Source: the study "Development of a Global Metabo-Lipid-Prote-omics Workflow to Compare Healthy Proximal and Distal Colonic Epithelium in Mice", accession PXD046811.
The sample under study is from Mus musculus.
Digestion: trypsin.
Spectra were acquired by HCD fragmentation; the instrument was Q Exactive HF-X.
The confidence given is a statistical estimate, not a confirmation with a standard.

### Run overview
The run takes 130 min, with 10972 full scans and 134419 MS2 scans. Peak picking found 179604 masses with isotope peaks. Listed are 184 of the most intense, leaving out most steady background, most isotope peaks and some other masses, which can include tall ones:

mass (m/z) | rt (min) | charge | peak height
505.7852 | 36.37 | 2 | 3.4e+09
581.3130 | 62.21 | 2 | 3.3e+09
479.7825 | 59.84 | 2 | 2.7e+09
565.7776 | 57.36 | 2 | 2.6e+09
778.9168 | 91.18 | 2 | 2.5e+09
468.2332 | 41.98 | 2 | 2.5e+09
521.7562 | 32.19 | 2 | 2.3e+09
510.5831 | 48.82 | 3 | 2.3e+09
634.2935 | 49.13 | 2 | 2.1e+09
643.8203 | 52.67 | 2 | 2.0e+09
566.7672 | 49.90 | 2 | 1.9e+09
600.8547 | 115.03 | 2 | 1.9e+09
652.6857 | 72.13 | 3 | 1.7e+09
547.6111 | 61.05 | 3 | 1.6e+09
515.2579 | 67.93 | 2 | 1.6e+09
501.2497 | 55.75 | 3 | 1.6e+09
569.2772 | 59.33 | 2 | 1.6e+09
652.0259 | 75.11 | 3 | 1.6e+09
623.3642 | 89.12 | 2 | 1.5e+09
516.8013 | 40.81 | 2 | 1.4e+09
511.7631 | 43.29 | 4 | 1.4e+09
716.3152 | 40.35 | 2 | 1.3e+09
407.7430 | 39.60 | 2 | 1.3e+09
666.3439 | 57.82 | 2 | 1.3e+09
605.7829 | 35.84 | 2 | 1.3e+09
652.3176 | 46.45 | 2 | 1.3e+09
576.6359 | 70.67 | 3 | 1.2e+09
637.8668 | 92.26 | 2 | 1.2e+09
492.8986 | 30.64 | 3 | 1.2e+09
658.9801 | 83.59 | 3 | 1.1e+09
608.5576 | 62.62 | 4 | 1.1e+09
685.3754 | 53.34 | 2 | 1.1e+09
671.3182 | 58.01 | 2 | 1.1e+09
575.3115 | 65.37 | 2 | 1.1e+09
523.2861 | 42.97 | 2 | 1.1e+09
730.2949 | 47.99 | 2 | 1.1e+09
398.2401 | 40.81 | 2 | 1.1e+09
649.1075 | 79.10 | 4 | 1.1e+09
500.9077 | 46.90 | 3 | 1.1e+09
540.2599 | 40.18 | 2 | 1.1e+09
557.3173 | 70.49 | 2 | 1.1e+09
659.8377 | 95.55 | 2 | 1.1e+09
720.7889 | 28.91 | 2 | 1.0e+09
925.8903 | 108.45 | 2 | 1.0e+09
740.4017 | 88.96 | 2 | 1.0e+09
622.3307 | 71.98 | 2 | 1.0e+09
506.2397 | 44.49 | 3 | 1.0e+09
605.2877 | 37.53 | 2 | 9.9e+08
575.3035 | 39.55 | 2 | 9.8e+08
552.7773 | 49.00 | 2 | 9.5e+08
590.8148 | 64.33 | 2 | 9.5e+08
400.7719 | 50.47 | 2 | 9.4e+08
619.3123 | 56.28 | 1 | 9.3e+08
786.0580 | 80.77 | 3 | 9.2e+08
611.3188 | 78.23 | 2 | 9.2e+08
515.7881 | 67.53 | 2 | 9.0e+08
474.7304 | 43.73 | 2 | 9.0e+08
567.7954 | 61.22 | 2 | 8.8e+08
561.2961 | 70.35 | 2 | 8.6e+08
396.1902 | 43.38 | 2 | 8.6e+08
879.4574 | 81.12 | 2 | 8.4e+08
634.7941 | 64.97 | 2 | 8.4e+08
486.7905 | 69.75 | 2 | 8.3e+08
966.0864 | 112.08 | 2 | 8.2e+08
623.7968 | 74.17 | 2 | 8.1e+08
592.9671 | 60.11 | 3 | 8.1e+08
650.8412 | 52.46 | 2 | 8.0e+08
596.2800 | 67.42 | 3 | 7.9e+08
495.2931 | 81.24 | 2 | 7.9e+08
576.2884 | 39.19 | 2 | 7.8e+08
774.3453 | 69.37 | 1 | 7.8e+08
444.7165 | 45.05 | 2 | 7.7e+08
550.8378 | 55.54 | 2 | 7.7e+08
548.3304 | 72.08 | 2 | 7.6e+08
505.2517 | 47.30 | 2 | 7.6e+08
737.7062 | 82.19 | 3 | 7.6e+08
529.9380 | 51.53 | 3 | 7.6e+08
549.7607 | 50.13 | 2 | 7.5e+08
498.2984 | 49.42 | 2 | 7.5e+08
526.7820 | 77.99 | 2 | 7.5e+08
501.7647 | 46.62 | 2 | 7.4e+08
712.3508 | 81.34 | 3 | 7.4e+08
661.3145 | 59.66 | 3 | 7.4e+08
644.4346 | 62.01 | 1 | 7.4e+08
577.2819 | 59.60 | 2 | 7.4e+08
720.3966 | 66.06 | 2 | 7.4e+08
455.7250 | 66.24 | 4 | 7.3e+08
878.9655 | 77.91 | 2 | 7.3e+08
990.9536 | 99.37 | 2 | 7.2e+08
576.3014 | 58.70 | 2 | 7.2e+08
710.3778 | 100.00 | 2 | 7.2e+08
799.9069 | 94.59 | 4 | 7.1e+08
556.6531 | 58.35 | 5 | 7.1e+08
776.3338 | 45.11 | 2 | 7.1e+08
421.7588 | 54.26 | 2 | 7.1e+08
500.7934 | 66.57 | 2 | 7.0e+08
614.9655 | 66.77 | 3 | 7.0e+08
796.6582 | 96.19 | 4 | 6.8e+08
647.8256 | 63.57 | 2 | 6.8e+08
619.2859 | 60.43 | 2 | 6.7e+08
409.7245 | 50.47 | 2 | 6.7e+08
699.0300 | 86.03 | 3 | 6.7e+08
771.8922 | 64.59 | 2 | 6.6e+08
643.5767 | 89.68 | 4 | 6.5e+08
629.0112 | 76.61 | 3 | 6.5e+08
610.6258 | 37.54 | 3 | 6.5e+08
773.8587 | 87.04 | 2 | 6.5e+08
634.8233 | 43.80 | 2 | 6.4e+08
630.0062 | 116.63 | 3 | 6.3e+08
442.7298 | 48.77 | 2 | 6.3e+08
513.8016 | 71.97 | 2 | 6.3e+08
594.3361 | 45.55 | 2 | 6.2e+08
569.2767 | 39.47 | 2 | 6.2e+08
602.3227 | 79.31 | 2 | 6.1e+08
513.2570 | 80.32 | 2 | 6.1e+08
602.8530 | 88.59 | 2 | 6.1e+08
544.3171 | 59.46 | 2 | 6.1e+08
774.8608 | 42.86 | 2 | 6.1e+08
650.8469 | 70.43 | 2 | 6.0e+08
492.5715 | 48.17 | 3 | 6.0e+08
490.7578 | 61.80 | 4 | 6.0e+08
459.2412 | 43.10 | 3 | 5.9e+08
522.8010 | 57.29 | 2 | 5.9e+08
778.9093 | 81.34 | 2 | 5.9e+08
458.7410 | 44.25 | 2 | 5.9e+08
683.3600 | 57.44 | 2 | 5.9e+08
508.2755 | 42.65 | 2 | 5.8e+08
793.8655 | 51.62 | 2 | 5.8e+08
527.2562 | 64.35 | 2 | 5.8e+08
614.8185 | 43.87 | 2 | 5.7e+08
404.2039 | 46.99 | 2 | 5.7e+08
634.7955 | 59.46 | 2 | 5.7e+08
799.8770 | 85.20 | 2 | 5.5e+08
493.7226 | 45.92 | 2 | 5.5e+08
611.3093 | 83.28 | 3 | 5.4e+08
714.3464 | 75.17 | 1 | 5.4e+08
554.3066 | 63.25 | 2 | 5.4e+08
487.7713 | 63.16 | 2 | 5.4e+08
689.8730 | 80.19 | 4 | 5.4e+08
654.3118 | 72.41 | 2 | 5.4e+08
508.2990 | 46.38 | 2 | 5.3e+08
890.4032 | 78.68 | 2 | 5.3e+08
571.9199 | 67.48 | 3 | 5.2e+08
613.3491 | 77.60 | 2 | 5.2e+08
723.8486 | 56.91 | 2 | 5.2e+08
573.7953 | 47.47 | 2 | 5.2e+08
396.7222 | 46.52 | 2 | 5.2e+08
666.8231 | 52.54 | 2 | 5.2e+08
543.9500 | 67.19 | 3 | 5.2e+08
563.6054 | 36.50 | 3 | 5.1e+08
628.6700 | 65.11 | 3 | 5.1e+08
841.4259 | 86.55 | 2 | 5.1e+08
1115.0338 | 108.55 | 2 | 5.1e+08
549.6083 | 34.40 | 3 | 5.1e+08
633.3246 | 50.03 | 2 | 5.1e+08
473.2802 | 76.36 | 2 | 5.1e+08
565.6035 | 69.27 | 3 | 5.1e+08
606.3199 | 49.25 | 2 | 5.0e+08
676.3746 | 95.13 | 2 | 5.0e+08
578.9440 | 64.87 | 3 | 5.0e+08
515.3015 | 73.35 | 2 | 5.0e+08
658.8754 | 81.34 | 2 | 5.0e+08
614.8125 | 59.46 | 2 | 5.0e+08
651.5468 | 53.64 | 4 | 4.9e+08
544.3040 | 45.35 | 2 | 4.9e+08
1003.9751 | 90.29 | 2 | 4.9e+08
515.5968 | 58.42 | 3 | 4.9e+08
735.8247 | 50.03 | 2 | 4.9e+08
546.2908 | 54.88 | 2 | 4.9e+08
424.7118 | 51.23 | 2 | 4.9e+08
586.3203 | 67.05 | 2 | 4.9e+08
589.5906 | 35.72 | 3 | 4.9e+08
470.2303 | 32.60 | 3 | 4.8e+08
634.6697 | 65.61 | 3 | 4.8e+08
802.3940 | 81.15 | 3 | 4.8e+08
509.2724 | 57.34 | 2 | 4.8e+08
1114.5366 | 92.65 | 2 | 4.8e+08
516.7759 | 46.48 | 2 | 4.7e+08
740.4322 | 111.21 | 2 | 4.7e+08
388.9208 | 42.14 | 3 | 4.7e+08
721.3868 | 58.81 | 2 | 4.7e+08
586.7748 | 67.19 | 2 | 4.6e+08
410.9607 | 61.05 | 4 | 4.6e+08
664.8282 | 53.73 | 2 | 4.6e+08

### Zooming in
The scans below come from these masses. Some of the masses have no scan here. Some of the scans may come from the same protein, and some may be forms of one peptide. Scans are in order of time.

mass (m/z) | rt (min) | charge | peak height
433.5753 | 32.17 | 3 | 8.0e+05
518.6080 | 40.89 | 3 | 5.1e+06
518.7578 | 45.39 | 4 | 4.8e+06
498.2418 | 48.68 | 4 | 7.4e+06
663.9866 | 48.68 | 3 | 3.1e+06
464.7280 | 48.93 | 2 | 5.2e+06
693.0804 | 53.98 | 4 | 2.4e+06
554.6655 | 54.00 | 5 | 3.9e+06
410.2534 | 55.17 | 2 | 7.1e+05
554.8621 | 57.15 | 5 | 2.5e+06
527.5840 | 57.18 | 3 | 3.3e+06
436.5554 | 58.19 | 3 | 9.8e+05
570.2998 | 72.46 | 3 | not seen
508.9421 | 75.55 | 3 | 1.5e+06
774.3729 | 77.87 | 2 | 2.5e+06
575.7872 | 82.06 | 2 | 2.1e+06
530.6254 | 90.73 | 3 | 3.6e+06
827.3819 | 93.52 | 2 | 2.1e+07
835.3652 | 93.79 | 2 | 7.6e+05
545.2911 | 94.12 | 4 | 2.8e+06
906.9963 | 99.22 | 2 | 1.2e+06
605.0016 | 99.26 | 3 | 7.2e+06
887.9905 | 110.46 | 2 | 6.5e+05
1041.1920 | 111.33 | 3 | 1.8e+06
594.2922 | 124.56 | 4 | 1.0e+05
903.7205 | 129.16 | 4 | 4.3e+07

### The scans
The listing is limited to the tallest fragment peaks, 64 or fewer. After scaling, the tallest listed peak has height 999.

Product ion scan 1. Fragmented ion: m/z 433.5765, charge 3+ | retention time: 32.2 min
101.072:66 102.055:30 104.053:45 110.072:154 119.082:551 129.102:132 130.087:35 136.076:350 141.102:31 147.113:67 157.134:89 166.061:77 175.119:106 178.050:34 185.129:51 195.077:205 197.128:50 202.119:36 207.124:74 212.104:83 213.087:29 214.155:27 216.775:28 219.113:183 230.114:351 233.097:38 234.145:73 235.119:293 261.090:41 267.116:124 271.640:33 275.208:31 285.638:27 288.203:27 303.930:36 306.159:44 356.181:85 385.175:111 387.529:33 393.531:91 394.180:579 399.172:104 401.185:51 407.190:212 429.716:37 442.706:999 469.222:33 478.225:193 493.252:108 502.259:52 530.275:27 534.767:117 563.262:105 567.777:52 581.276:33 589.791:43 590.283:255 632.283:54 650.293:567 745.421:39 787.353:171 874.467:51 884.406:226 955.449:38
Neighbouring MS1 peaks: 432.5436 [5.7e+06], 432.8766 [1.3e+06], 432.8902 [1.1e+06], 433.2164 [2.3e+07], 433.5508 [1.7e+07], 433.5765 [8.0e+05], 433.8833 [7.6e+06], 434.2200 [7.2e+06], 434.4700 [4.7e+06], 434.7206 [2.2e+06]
Leading candidate: KLAEFGTEFKK picked at isotope +1 (confidence 20%); TQQPVARLEEK (confidence 10%); another sequence or form (confidence 70%)
Another sequence also explains some of the peaks.
Source protein: Bis(monoacylglycero)phosphate synthase CLN5 (Cln5, Q3UMW8), if the peptide is right
Interpreted peaks (top candidate): 102.055 immonium E, 129.102 y1-H2O, 130.087 y1-NH3, 147.113 y1, 275.208 y2, 429.716 b8-H2O 2+, 493.252 y8 2+

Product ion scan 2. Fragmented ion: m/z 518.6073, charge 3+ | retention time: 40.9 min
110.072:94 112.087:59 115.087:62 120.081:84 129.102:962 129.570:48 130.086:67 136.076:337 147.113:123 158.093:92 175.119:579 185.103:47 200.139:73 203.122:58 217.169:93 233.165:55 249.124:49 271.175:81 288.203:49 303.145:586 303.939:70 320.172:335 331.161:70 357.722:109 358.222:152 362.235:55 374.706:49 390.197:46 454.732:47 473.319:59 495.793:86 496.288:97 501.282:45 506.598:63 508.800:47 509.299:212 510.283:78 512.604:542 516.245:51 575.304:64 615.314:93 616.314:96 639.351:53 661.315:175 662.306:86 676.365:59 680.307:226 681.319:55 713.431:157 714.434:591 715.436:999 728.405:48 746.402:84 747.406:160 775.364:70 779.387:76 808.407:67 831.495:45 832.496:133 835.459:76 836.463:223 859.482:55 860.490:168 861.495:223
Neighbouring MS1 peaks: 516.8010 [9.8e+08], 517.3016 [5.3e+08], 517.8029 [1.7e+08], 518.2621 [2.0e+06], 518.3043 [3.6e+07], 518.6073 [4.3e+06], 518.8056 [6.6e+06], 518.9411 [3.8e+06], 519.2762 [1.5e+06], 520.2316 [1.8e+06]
Leading candidate: EFKEVLKSEETSK (confidence 90%)
Source protein: Ubiquitin-conjugating enzyme E2 K (Ube2k, P61087)
Interpreted peaks: 120.081 immonium F, 129.102 y1-H2O, 130.086 y1-NH3, 147.113 y1, 249.124 a2, 512.604 parent-H2O 3+, 516.245 b4-H2O, 575.304 y10 2+, 615.314 b5-H2O, 639.351 y11 2+, 662.306 y6-H2O, 680.307 y6, 728.405 b6-H2O, 746.402 b6, 808.407 y7

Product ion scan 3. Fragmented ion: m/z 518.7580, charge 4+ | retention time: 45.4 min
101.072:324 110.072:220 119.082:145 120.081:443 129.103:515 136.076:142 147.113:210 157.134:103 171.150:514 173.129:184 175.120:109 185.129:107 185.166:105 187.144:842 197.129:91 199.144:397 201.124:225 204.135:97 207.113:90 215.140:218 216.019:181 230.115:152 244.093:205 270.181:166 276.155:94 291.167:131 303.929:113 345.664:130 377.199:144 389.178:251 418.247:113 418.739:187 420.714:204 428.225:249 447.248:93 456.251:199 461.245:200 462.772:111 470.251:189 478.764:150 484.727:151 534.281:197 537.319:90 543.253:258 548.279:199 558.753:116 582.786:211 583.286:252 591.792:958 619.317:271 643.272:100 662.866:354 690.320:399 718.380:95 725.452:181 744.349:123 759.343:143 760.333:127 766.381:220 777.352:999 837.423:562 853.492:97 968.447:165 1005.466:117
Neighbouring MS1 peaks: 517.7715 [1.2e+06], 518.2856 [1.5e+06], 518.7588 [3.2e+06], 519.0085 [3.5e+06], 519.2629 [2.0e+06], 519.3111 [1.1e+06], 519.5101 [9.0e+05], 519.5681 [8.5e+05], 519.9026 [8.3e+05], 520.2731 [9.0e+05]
Leading candidate: TLKGHTDSVQDISFDHSGK (confidence 99%)
Source protein: Platelet-activating factor acetylhydrolase IB subunit beta (Pafah1b1, P63005)
Interpreted peaks: 101.072 immonium Q, 110.072 immonium H, 120.081 immonium F, 129.103 y1-H2O, 147.113 y1, 173.129 int(IS-CO), 187.144 a2, 197.129 b2-H2O, 201.124 int(IS), 204.135 y2, 215.140 b2, 244.093 int(QD), 291.167 y3, 345.664 y6 2+, 377.199 b7 2+, 389.178 y7 2+, 420.714 b8 2+, 428.225 y4, 461.245 b9-H2O 2+, 470.251 b9 2+, 534.281 b10 2+, 537.319 b5, 543.253 y5, 558.753 y10-NH3 2+, 582.786 b11-H2O 2+, 583.286 b11-NH3 2+, 591.792 b11 2+, 690.320 y6, 759.343 y7-H2O, 760.333 y7-NH3, 777.352 y7, 1005.466 y9

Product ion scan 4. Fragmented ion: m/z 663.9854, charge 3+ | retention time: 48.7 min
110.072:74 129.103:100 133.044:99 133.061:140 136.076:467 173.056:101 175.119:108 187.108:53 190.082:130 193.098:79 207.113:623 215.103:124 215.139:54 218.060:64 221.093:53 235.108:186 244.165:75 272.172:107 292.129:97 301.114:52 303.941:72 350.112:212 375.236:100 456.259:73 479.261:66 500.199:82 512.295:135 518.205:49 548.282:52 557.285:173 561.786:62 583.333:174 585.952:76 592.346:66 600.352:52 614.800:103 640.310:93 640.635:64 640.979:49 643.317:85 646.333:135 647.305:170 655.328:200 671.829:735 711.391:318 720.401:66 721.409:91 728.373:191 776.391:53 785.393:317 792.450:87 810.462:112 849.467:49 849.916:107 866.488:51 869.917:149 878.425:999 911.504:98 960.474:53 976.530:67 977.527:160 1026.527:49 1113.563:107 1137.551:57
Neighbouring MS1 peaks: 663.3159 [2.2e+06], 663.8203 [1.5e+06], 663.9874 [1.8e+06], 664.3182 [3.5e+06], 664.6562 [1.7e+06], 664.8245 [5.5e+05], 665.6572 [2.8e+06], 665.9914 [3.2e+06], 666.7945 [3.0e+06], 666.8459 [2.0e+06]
Leading candidate: AYGENIGYSEKDRFQGR (confidence 99%)
Source protein: Sodium/potassium-transporting ATPase subunit beta-1 (Atp1b1, P14094)
Interpreted peaks: 136.076 immonium Y, 175.119 y1, 193.098 int(YG-CO), 207.113 a2, 221.093 int(YG), 235.108 b2, 292.129 b3, 301.114 int(GEN), 561.786 y9 2+, 585.952 y15 3+, 640.310 y16 3+, 643.317 y10 2+, 671.829 y11 2+, 728.373 y12 2+, 776.391 y13-H2O 2+, 785.393 y13 2+, 849.916 y14 2+, 869.917 y15-NH3 2+, 878.425 y15 2+

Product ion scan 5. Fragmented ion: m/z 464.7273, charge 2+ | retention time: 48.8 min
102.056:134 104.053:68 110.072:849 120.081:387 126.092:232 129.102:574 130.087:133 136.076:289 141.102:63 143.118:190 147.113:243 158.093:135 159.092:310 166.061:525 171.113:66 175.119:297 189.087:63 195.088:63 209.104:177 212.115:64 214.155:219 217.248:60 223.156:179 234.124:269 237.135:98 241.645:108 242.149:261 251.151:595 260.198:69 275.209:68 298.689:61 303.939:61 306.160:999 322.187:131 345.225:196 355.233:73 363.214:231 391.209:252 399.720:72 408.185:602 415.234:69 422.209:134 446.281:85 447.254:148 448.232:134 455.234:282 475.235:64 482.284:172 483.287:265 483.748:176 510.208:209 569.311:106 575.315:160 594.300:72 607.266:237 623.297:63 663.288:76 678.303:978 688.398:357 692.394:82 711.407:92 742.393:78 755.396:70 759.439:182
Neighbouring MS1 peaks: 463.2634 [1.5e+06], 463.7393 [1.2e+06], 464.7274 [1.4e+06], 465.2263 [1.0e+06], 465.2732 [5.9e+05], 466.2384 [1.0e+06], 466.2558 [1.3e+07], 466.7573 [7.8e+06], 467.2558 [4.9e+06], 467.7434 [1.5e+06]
Leading candidate: IHAWDMR (confidence 99%)
Source protein: Thimet oligopeptidase (Thop1, Q8C1A5)
Interpreted peaks: 104.053 immonium M, 110.072 immonium H, 158.093 y1-NH3, 159.092 immonium W, 175.119 y1, 223.156 a2, 251.151 b2, 306.160 y2, 322.187 b3, 408.185 y6 2+, 510.208 int(HAWD), 607.266 y4, 623.297 b5, 678.303 y5

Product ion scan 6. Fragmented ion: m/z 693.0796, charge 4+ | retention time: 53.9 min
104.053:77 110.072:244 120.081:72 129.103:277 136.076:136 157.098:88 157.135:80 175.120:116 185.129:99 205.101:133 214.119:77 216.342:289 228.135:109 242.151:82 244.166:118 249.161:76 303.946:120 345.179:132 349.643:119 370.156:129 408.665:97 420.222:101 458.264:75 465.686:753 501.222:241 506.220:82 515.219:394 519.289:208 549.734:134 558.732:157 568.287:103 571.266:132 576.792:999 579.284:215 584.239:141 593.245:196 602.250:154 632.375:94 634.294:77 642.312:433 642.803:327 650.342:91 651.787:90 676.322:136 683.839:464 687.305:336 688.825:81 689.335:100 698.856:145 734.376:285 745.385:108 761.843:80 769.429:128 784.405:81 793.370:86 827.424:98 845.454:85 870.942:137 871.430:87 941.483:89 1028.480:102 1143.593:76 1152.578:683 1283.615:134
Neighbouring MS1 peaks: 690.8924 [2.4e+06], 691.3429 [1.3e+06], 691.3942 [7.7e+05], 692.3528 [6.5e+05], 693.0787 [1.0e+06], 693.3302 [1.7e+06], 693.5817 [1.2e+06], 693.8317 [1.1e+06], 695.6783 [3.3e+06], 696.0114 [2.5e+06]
Leading candidate: TMHGHDHNVSSVAIMPNGDHIVSASR (confidence 99%)
Source protein: Platelet-activating factor acetylhydrolase IB subunit beta (Pafah1b1, P63005)
Interpreted peaks: 104.053 immonium M, 110.072 immonium H, 157.135 int(AI-CO), 175.120 y1, 185.129 int(AI), 205.101 a2, 214.119 int(NV), 345.179 int(SSVA), 370.156 b3, 408.665 b7 2+, 420.222 y4, 465.686 b8 2+, 506.220 b9-H2O 2+, 515.219 b9 2+, 519.289 y5, 549.734 b10-H2O 2+, 558.732 b10 2+, 576.792 y11 2+, 593.245 b11-H2O 2+, 602.250 b11 2+, 632.375 y6, 634.294 int(PNGDHI), 642.312 y12 2+, 651.787 b12 2+, 687.305 b13 2+, 688.825 parent-NH3 4+, 698.856 y13 2+, 734.376 y14 2+, 769.429 y7, 827.424 y16 2+, 870.942 y17 2+, 941.483 y9, 1152.578 y11, 1283.615 y12

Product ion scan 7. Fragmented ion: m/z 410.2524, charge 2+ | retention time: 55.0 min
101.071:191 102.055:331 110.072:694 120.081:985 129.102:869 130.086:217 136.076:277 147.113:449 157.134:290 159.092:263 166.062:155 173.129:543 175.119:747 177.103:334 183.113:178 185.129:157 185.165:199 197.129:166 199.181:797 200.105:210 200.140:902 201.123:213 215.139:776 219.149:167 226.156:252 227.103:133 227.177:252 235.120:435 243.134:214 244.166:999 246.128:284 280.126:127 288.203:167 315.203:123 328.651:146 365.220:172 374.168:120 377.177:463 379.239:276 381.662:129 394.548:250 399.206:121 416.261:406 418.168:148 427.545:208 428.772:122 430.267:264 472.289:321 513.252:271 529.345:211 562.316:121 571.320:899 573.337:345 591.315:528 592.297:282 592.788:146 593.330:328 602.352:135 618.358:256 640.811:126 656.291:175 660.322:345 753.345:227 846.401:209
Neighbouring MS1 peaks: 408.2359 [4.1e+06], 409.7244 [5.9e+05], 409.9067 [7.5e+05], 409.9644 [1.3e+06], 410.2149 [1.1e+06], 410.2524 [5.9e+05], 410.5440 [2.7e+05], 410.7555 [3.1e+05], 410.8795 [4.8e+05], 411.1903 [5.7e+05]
Leading candidate: LLYPVSK (confidence 45%); another sequence or form (confidence 55%)
Source protein: Phosphatidylinositol 3-kinase regulatory subunit alpha (Pik3r1, P26450) (or a close relative), if the peptide is right
Interpreted peaks: 129.102 y1-H2O, 130.086 y1-NH3, 136.076 immonium Y, 147.113 y1, 199.181 a2, 227.177 b2, 315.203 y3-H2O, 430.267 y4, 593.330 y5

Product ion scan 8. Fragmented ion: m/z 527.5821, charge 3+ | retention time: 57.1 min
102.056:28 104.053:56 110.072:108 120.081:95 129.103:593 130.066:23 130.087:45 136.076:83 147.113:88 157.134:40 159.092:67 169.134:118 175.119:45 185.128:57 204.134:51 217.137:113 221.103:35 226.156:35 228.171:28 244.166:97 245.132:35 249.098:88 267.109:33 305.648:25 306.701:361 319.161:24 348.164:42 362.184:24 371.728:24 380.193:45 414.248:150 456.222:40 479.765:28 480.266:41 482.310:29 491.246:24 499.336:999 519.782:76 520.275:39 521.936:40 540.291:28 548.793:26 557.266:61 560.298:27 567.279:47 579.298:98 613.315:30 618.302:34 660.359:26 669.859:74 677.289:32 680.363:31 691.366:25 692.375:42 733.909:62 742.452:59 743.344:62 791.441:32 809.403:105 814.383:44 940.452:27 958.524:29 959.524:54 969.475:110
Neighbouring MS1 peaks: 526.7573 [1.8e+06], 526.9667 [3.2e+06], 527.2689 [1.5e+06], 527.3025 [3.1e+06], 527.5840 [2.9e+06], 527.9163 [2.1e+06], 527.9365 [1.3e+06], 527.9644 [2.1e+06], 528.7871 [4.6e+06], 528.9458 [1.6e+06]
Leading candidate: VKFTC[+57.0215]MAWTHDGK (confidence 99%)
Source protein: Prolyl endopeptidase (Prep, Q9QUR6)
Interpreted peaks: 104.053 immonium M, 110.072 immonium H, 120.081 immonium F, 129.103 y1-H2O, 130.087 y1-NH3, 147.113 y1, 159.092 immonium W, 204.134 y2, 228.171 b2, 319.161 y3, 456.222 y4, 557.266 y5, 618.302 b5-H2O, 677.289 y11 2+, 743.344 y6, 814.383 y7

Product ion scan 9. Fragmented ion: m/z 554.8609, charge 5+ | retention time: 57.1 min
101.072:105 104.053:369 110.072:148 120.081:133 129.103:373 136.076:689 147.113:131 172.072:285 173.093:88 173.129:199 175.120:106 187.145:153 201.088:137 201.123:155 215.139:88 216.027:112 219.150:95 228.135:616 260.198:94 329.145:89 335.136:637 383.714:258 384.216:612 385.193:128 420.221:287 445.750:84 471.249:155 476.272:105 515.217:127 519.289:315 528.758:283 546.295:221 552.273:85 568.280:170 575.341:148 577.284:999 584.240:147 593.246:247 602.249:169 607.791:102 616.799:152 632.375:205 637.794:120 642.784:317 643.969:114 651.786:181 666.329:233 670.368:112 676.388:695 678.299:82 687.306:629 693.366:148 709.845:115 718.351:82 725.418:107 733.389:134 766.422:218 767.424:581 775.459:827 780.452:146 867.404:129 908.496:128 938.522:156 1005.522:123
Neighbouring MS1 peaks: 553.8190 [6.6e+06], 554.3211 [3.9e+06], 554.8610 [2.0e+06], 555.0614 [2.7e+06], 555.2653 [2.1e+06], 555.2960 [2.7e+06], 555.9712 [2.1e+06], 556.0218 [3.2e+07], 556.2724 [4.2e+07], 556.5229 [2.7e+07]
Relative to scan 6, the neutral mass is about 0.98 Da heavier. Shared peaks include scan 6's b9 2+, b11 2+, b12 2+, b13 2+, y1, y4, y5 and y6. Shifted by that mass, divided by the ion's charge: that scan's y11 2+ to 577.284.
Leading candidate: TMHGHDHNVSSVAIMPN[+0.9840]GDHIVSASR (confidence 85%); another sequence or form (confidence 15%)
Source protein: Platelet-activating factor acetylhydrolase IB subunit beta (Pafah1b1, P63005)
Interpreted peaks: 104.053 immonium M, 110.072 immonium H, 175.120 y1, 385.193 y11 3+, 420.221 y4, 471.249 y9 2+, 515.217 b9 2+, 519.289 y5, 528.758 y10 2+, 552.273 y16 3+, 568.280 y11-H2O 2+, 577.284 y11 2+, 593.246 b11-H2O 2+, 602.249 b11 2+, 632.375 y6, 642.784 b12-H2O 2+, 651.786 b12 2+, 678.299 b13-H2O 2+, 687.306 b13 2+

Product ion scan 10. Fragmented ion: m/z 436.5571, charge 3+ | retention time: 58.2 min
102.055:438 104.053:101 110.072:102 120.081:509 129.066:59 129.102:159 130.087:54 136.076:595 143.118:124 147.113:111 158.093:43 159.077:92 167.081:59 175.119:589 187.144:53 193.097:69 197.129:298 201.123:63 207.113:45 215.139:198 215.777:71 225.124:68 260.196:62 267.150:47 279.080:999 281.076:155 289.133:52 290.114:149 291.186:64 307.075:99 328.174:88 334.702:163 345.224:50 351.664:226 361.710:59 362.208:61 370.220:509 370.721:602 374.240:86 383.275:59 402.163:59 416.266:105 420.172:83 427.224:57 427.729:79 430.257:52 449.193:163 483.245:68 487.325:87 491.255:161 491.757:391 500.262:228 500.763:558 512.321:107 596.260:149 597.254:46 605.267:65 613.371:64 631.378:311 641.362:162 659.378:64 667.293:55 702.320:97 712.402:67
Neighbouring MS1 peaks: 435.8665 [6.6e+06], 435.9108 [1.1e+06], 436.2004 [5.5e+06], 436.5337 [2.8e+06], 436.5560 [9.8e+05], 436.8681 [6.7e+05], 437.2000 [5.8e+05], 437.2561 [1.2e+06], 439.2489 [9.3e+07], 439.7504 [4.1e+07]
Leading candidate: RLLEEAFNC[+57.0215]R (confidence 99%)
Source protein: Thimet oligopeptidase (Thop1, Q8C1A5)
Interpreted peaks: 102.055 immonium E, 120.081 immonium F, 158.093 y1-NH3, 175.119 y1, 383.275 b3, 449.193 y3, 512.321 b4, 596.260 y4, 613.371 a5, 641.362 b5, 667.293 y5, 712.402 b6

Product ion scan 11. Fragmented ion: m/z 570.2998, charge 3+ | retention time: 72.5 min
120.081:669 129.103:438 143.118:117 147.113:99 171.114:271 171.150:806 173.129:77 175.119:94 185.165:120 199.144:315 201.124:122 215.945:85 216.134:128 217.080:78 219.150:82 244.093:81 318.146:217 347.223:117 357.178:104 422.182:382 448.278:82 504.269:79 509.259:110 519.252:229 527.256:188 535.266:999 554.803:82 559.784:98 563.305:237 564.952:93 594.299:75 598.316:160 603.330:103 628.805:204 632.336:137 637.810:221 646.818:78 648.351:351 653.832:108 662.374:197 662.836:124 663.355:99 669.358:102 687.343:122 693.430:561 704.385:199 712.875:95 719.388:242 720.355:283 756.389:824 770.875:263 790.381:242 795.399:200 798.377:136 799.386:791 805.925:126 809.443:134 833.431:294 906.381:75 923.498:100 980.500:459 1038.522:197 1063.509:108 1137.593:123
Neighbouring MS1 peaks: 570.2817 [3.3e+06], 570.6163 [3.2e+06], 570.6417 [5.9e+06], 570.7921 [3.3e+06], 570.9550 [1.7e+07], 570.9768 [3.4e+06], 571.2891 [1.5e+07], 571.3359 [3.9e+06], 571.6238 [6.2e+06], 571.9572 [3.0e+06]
Leading candidate: ALSLESTSFPMLAVSR (confidence 65%); another sequence or form (confidence 35%)
Source protein: Urotensin-2 receptor (Uts2r, Q8VIH9), if the peptide is right
Interpreted peaks: 120.081 immonium F, 175.119 y1, 504.269 y9 2+, 554.803 y10 2+, 598.316 y11 2+, 653.832 y12-H2O 2+, 662.836 y12 2+, 719.388 y13 2+

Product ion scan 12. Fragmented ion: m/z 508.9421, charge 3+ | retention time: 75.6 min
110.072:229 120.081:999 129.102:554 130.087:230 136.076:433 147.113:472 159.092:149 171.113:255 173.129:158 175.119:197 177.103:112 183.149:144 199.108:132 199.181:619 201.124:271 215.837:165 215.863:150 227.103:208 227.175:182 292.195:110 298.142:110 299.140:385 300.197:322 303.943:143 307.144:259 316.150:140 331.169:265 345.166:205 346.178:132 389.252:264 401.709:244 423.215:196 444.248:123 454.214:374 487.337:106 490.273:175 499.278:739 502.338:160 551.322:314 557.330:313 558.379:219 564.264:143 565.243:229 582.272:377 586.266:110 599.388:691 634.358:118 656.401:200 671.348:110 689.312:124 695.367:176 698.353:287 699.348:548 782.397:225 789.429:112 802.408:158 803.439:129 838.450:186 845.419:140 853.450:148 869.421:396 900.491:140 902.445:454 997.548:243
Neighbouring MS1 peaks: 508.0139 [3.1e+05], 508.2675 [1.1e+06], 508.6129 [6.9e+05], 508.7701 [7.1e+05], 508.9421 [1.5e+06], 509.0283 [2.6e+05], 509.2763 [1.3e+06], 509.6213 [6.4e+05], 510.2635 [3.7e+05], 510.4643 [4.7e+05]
Leading candidate: LKDSLVSSLQFC[+57.0215]K (confidence 99%)
Source protein: Cleavage and polyadenylation specificity factor subunit 2 (Cpsf2, O35218)
Interpreted peaks: 120.081 immonium F, 129.102 y1-H2O, 130.087 y1-NH3, 147.113 y1, 298.142 int(DSL-H2O), 307.144 y2, 316.150 int(DSL), 444.248 b4, 454.214 y3, 557.330 b5, 564.264 y4-H2O, 565.243 y4-NH3, 582.272 y4, 656.401 b6, 782.397 y6, 869.421 y7

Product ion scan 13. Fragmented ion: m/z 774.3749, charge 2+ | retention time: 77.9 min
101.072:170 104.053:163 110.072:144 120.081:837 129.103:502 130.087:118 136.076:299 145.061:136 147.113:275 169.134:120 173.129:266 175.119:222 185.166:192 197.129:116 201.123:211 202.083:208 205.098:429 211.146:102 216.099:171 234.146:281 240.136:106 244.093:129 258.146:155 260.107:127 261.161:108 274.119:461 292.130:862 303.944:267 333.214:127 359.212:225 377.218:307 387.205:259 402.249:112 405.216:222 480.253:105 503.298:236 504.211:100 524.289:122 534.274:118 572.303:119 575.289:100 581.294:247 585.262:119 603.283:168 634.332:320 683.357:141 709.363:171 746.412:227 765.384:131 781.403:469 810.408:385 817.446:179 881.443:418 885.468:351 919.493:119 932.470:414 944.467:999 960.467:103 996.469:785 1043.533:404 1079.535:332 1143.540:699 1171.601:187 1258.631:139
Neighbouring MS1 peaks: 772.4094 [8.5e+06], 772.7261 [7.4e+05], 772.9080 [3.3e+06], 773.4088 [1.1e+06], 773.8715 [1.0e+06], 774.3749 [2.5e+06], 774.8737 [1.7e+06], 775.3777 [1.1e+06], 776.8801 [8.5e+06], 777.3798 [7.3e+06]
Leading candidate: SGGSSQVYFMTLNR picked at isotope +1 (confidence 90%)
Interpreted peaks: 101.072 immonium Q, 104.053 immonium M, 120.081 immonium F, 136.076 immonium Y, 145.061 b2, 175.119 y1, 202.083 b3, 402.249 y3, 503.298 y4, 504.211 b6, 585.262 b7-H2O, 603.283 b7, 634.332 y5, 781.403 y6, 944.467 y7, 1043.533 y8, 1171.601 y9, 1258.631 y10

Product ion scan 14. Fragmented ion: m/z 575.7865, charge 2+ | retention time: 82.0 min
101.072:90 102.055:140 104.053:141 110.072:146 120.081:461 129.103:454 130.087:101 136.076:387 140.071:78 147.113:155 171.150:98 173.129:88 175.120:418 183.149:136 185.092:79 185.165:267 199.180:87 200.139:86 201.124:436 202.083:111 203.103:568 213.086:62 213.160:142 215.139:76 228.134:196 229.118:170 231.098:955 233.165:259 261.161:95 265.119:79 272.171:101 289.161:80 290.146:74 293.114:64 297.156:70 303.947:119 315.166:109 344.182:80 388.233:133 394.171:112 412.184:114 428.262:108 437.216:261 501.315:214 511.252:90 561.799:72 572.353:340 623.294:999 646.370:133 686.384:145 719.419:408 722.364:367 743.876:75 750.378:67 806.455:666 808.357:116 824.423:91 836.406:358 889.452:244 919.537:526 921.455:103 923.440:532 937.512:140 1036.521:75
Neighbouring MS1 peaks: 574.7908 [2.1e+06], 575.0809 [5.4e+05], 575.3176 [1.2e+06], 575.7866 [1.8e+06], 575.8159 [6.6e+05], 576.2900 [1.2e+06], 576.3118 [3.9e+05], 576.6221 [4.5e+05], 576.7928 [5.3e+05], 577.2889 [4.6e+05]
Leading candidate: GGLSNVWFDR (confidence 99%)
Source protein: Lysophospholipase-like protein 1 (Lyplal1, Q3UFF7)
Interpreted peaks: 120.081 immonium F, 175.120 y1, 200.139 a3, 228.134 b3, 290.146 y2, 297.156 b4-H2O, 315.166 b4, 412.184 b5-NH3, 437.216 y3, 511.252 b6-NH3, 623.294 y4, 722.364 y5, 836.406 y6, 923.440 y7, 1036.521 y8
Another precursor seems to contribute: TELSFALVNR/2 at m/z 575.32, with 231.098 b2, 289.161 y2, 344.182 b3, 388.233 y3, 501.315 y4, 572.353 y5, 719.419 y6, 806.455 y7, 919.537 y8

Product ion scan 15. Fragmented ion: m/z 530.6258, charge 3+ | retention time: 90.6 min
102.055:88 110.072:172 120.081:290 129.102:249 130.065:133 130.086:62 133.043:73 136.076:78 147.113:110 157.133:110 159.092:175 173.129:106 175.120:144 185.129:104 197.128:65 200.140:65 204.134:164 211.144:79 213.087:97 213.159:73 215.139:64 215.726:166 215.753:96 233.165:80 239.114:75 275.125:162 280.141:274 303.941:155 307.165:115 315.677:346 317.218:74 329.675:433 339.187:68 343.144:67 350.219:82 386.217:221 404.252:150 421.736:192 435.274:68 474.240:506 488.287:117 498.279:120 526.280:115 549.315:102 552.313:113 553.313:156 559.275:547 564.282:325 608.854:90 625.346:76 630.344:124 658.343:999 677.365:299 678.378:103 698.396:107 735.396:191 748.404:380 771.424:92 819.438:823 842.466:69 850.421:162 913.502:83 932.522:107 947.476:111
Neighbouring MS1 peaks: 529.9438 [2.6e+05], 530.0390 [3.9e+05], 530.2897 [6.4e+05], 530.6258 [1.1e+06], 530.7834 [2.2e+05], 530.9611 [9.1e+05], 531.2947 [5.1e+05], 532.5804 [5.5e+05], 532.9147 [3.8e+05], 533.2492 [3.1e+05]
Leading candidate: HHGLNVLAALC[+57.0215]SIGK (confidence 99%)
Source protein: Gasdermin-D (Gsdmd, Q9D8T2)
Interpreted peaks: 110.072 immonium H, 129.102 y1-H2O, 130.086 y1-NH3, 133.043 immonium C(cam), 147.113 y1, 157.133 int(LA-CO), 185.129 int(LA), 204.134 y2, 213.159 int(VL), 275.125 b2, 280.141 b5 2+, 317.218 y3, 329.675 b6 2+, 339.187 y6 2+, 386.217 b7 2+, 404.252 y4, 421.736 b8 2+, 474.240 int(LC[+57.0215]SI), 559.275 b5, 564.282 y5, 630.344 a6, 658.343 b6, 677.365 y6, 748.404 y7, 771.424 b7, 819.438 y8, 842.466 b8, 913.502 b9, 932.522 y9
Another precursor seems to contribute: IPDWFLNR/2 at m/z 530.78, with 175.120 y1, 211.144 b2, 549.315 y4, 735.396 y5, 850.421 y6, 947.476 y7

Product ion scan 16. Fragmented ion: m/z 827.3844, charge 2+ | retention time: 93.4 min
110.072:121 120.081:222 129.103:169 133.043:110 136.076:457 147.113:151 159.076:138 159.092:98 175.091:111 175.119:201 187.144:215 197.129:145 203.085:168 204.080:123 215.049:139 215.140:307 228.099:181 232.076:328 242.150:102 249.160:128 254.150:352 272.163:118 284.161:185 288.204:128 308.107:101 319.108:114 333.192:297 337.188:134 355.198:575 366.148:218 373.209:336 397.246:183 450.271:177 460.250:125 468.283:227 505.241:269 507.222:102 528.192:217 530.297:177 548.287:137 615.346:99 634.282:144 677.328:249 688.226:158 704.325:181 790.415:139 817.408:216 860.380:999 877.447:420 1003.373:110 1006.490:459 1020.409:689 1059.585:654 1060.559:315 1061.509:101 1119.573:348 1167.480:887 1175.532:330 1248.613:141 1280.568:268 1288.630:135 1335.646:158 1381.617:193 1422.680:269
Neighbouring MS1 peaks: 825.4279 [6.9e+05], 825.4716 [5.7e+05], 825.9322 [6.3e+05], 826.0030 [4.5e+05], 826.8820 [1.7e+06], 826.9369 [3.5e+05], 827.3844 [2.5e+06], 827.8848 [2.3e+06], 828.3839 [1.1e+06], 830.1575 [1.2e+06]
Leading candidate: AC[+57.0215]SSELESLEMELR (confidence 90%)
Source protein: Gasdermin-D (Gsdmd, Q9D8T2)
Interpreted peaks: 133.043 immonium C(cam), 175.119 y1, 204.080 a2, 232.076 b2, 288.204 y2, 319.108 b3, 548.287 y4, 677.328 y5, 790.415 y6, 877.447 y7, 1006.490 y8, 1119.573 y9, 1248.613 y10, 1335.646 y11, 1422.680 y12
Another precursor seems to contribute: ASLTLFC[+57.0215]PEEGDWK/2 at m/z 826.88, with 147.113 y1, 159.076 b2, 272.163 b3, 333.192 y2, 373.209 b4, 505.241 y4, 634.282 y5, 860.380 y7, 1020.409 y8, 1167.480 y9, 1280.568 y10, 1381.617 y11

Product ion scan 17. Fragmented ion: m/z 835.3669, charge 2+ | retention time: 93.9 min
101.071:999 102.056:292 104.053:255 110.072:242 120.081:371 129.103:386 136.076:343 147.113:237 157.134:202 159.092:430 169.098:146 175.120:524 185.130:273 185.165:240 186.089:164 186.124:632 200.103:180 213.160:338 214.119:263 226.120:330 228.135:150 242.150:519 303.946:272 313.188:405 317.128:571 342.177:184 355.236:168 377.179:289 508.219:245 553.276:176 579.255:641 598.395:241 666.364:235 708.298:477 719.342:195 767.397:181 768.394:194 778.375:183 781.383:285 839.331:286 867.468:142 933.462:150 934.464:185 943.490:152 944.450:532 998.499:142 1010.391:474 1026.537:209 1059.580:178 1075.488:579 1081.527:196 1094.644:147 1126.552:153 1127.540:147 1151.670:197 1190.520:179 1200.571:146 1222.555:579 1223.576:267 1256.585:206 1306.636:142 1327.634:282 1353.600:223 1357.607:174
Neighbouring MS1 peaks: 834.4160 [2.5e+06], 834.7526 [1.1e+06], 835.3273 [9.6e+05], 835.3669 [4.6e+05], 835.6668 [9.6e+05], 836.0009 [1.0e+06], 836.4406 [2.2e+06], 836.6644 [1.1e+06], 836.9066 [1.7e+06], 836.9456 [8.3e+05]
Leading candidate: MGQMFMYDLYQSR (confidence 99%)
Source protein: Cleavage and polyadenylation specificity factor subunit 2 (Cpsf2, O35218)
Interpreted peaks: 101.071 immonium Q, 104.053 immonium M, 120.081 immonium F, 136.076 immonium Y, 175.120 y1, 317.128 b3, 553.276 y4, 666.364 y5, 781.383 y6, 944.450 y7, 1075.488 y8, 1222.555 y9, 1353.600 y10

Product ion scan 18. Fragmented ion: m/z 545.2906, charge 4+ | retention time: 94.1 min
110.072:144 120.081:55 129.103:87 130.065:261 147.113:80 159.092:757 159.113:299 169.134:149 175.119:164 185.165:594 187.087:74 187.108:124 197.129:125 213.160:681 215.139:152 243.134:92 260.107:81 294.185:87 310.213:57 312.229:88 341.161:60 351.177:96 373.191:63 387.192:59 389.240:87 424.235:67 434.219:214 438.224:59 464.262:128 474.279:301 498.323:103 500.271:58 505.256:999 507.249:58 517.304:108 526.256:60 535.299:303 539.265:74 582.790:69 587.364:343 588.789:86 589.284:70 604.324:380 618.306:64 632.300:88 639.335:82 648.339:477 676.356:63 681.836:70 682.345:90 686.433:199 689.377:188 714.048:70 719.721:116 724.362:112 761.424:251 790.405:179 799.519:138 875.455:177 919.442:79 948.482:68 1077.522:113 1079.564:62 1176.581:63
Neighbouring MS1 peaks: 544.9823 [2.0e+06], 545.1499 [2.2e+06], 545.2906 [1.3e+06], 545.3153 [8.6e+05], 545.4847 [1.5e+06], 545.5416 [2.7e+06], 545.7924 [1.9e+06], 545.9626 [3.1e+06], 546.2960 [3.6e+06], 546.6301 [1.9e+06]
Leading candidate: VLVPEHEKDVLEWVAC[+57.0215]VR (confidence 90%)
Source protein: Prolyl endopeptidase (Prep, Q9QUR6)
Interpreted peaks: 110.072 immonium H, 159.092 immonium W, 169.134 int(VP-CO), 175.119 y1, 185.165 a2, 197.129 int(VP), 213.160 b2, 215.139 int(LE-CO), 243.134 int(LE), 260.107 int(C[+57.0215]V), 310.213 int(LVP), 312.229 b3, 387.192 y6-NH3 2+, 434.219 y3, 505.256 y4, 604.324 y5, 790.405 y6, 919.442 y7
Another precursor seems to contribute: NVHLAPGWLMQLEK/3 at m/z 545.96, with 147.113 y1, 351.177 b3, 389.240 y3, 464.262 b4, 535.299 b5, 648.339 y5, 689.377 b7, 761.424 y6, 875.455 b8

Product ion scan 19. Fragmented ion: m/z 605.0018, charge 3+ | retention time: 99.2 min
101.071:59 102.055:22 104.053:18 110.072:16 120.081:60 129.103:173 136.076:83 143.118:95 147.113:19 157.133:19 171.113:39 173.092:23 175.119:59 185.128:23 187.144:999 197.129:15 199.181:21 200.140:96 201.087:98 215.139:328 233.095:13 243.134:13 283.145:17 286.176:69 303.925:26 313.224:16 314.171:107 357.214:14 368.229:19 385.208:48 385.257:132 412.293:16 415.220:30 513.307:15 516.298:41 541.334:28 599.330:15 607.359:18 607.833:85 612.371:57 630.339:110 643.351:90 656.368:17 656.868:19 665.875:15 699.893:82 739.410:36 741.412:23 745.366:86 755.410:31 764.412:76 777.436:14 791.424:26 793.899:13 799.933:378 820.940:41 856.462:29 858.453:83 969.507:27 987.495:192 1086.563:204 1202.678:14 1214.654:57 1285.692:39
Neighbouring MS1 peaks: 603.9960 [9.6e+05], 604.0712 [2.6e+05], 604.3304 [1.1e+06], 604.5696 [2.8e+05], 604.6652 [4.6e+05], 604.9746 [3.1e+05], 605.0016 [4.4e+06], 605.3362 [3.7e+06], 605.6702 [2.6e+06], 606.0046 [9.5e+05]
Leading candidate: TLAEIAKVELDNMPLR (confidence 99%)
Source protein: Non-POU domain-containing octamer-binding protein (Nono, Q99K48)
Interpreted peaks: 102.055 immonium E, 104.053 immonium M, 157.133 int(LA-CO), 173.092 int(AE-CO), 175.119 y1, 185.128 int(LA), 187.144 a2, 197.129 b2-H2O, 200.140 int(AK), 201.087 int(AE), 215.139 b2, 243.134 int(EI), 286.176 b3, 313.224 int(IAK), 314.171 int(LAE), 357.214 int(KVE), 368.229 y3-NH3, 385.208 int(AEIA), 385.257 y3, 412.293 int(IAKV), 415.220 b4, 516.298 y4, 607.833 y10 2+, 630.339 y5, 643.351 y11 2+, 699.893 y12 2+, 745.366 y6, 755.410 y13-H2O 2+, 764.412 y13 2+, 791.424 y14-NH3 2+, 799.933 y14 2+, 858.453 y7, 987.495 y8, 1086.563 y9, 1214.654 y10, 1285.692 y11

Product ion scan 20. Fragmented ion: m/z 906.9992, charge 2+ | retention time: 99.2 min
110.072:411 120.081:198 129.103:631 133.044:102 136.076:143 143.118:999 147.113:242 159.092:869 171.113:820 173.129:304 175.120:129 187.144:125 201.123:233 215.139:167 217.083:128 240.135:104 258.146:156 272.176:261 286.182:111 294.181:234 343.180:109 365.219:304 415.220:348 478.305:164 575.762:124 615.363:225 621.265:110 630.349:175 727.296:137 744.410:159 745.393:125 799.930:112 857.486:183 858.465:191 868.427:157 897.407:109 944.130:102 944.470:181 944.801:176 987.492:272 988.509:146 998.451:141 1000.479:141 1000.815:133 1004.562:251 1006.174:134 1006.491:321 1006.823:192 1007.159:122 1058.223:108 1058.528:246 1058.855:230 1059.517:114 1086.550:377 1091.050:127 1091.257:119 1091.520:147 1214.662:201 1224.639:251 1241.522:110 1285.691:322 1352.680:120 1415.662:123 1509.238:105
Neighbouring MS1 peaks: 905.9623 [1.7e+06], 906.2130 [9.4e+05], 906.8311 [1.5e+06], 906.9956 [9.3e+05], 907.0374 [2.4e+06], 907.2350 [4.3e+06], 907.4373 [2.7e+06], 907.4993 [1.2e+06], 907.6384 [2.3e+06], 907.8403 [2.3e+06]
Same neutral mass as scan 19, in a different charge state and at about the same time. Shared peaks include that scan's y1, y5, y7, y8, y9, y10, y11 and y14 2+.
Leading candidate: TLAEIAKVELDNMPLR (confidence 99%)
Source protein: Non-POU domain-containing octamer-binding protein (Nono, Q99K48)
Interpreted peaks: 175.120 y1, 187.144 a2, 215.139 b2, 286.182 b3, 415.220 b4, 630.349 y5, 799.930 y14 2+, 858.465 y7, 987.492 y8, 1086.550 y9, 1214.662 y10, 1285.691 y11

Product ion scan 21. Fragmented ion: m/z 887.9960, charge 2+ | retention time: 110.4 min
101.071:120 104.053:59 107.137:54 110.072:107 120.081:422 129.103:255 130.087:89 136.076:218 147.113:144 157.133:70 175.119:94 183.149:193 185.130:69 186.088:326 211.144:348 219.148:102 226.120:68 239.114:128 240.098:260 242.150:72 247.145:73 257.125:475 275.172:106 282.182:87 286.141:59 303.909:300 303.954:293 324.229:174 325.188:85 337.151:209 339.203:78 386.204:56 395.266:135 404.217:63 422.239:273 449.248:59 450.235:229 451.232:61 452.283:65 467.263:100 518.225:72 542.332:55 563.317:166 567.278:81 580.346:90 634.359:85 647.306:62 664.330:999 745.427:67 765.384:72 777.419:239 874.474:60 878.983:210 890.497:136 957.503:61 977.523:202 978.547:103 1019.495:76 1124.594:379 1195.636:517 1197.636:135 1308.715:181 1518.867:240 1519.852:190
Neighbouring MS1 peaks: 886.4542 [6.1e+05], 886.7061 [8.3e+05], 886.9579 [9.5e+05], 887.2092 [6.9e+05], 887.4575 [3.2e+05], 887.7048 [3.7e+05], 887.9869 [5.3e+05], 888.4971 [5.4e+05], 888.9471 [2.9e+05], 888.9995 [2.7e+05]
Leading candidate: QGAPLIAFSLLPYEQK (confidence 99%)
Source protein: Pre-rRNA-processing protein TSR1 homolog (Tsr1, Q5SWD9)
Interpreted peaks: 101.071 a1, 120.081 immonium F, 129.103 y1-H2O, 130.087 y1-NH3, 136.076 immonium Y, 147.113 y1, 157.133 int(IA-CO), 183.149 int(PL-CO), 185.130 int(IA), 186.088 b2, 211.144 int(PL), 226.120 int(GAP), 239.114 b3-H2O, 240.098 b3-NH3, 257.125 b3, 275.172 y2, 282.182 int(APL), 324.229 int(PLI), 337.151 b4-NH3, 339.203 int(GAPL), 386.204 y3-H2O, 395.266 int(APLI), 404.217 y3, 449.248 b5-H2O, 450.235 b5-NH3, 467.263 b5, 518.225 int(PYEQ), 542.332 int(PLIAF), 563.317 b6-NH3, 567.278 y4, 580.346 b6, 634.359 b7-NH3, 647.306 y5-NH3, 664.330 y5, 777.419 y6, 878.983 parent-H2O 2+, 890.497 y7, 977.523 y8, 1124.594 y9, 1195.636 y10, 1308.715 y11, 1518.867 y13

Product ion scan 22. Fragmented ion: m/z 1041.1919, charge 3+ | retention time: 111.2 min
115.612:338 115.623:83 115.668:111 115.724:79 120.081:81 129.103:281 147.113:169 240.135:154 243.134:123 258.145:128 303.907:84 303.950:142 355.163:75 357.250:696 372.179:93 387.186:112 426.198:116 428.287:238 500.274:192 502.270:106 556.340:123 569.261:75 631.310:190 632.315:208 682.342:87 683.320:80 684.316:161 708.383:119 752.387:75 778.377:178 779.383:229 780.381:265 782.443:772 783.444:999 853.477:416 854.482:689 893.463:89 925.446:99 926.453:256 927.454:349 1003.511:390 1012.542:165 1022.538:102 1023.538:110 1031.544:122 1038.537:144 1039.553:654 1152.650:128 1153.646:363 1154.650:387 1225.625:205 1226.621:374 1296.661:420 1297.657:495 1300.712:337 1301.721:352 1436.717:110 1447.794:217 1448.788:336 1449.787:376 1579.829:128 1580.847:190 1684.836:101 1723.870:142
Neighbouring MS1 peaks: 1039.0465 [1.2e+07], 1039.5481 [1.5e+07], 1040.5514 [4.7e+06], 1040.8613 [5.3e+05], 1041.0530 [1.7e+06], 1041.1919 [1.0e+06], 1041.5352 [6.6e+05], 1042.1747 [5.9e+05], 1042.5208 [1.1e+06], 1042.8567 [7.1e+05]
Leading candidate: ALHWVTPQMLC[+57.0215]VPVNEEIPEVSDMVVK picked at isotope +1 (confidence 40%); another sequence or form (confidence 60%)
Source protein: Rab5 GDP/GTP exchange factor (Rabgef1, Q9JM13), if the peptide is right
Interpreted peaks: 129.103 y1-H2O, 147.113 y1, 708.383 b6, 1003.511 y9, 1436.717 b12, 1684.836 y15

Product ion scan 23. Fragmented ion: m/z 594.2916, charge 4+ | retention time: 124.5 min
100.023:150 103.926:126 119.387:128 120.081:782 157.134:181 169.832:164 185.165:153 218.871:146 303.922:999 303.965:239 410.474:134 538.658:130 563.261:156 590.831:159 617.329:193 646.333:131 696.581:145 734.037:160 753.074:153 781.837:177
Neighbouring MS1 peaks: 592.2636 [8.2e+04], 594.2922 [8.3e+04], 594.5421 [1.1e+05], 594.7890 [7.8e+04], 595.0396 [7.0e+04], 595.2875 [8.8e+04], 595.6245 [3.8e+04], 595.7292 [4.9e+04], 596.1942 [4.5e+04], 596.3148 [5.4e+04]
Leading candidate: unknown

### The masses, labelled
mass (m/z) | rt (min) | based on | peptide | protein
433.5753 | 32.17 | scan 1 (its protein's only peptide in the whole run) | KLAEFGTEFKK picked at isotope +1 (only a guess) | Cln5, if the peptide is right (rests on one peptide)
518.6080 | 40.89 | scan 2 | EFKEVLKSEETSK | Ube2k
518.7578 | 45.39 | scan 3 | TLKGHTDSVQDISFDHSGK | Pafah1b1
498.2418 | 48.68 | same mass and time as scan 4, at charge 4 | AYGENIGYSEKDRFQGR | Atp1b1
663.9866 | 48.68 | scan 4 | AYGENIGYSEKDRFQGR | Atp1b1
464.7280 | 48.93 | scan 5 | IHAWDMR | Thop1
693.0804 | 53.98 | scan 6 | TMHGHDHNVSSVAIMPNGDHIVSASR | Pafah1b1
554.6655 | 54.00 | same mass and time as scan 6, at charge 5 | TMHGHDHNVSSVAIMPNGDHIVSASR | Pafah1b1
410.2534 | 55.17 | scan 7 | LLYPVSK (only a guess) | Pik3r1 (or a close relative), if the peptide is right
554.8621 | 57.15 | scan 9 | TMHGHDHNVSSVAIMPN[+0.9840]GDHIVSASR | Pafah1b1
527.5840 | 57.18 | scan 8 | VKFTC[+57.0215]MAWTHDGK | Prep
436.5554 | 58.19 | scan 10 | RLLEEAFNC[+57.0215]R | Thop1
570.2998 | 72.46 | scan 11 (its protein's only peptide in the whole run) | ALSLESTSFPMLAVSR (uncertain) | Uts2r, if the peptide is right (rests on one peptide)
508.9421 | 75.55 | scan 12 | LKDSLVSSLQFC[+57.0215]K | Cpsf2
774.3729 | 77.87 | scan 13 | SGGSSQVYFMTLNR picked at isotope +1 | -
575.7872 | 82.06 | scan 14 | GGLSNVWFDR | Lyplal1
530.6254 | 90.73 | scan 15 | HHGLNVLAALC[+57.0215]SIGK | Gsdmd
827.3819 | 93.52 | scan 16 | AC[+57.0215]SSELESLEMELR | Gsdmd
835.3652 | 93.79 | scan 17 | MGQMFMYDLYQSR | Cpsf2
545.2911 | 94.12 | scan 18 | VLVPEHEKDVLEWVAC[+57.0215]VR | Prep
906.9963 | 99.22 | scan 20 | TLAEIAKVELDNMPLR | Nono
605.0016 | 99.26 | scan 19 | TLAEIAKVELDNMPLR | Nono
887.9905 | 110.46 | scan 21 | QGAPLIAFSLLPYEQK | Tsr1
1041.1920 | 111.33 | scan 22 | ALHWVTPQMLC[+57.0215]VPVNEEIPEVSDMVVK picked at isotope +1 (only a guess) | Rabgef1, if the peptide is right
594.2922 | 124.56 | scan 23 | unknown | -
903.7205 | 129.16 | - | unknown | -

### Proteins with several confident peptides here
- Scans 3, 6 and 9: 2 peptides of Platelet-activating factor acetylhydrolase IB subunit beta (Pafah1b1, P63005). These scans cover residues 145-163 and 187-212 of its 410 residues.
- Scans 5 and 10: 2 peptides of Thimet oligopeptidase (Thop1, Q8C1A5). These scans cover residues 238-247 and 332-338 of its 687 residues.
- Scans 8 and 18: 2 peptides of Prolyl endopeptidase (Prep, Q9QUR6). These scans cover residues 171-183 and 328-345 of its 710 residues.
- Scans 12 and 17: 2 peptides of Cleavage and polyadenylation specificity factor subunit 2 (Cpsf2, O35218). These scans cover residues 93-105 and 610-622 of its 782 residues.
- Scans 15 and 16: 2 peptides of Gasdermin-D (Gsdmd, Q9D8T2). These scans cover residues 255-269 and 298-311 of its 487 residues.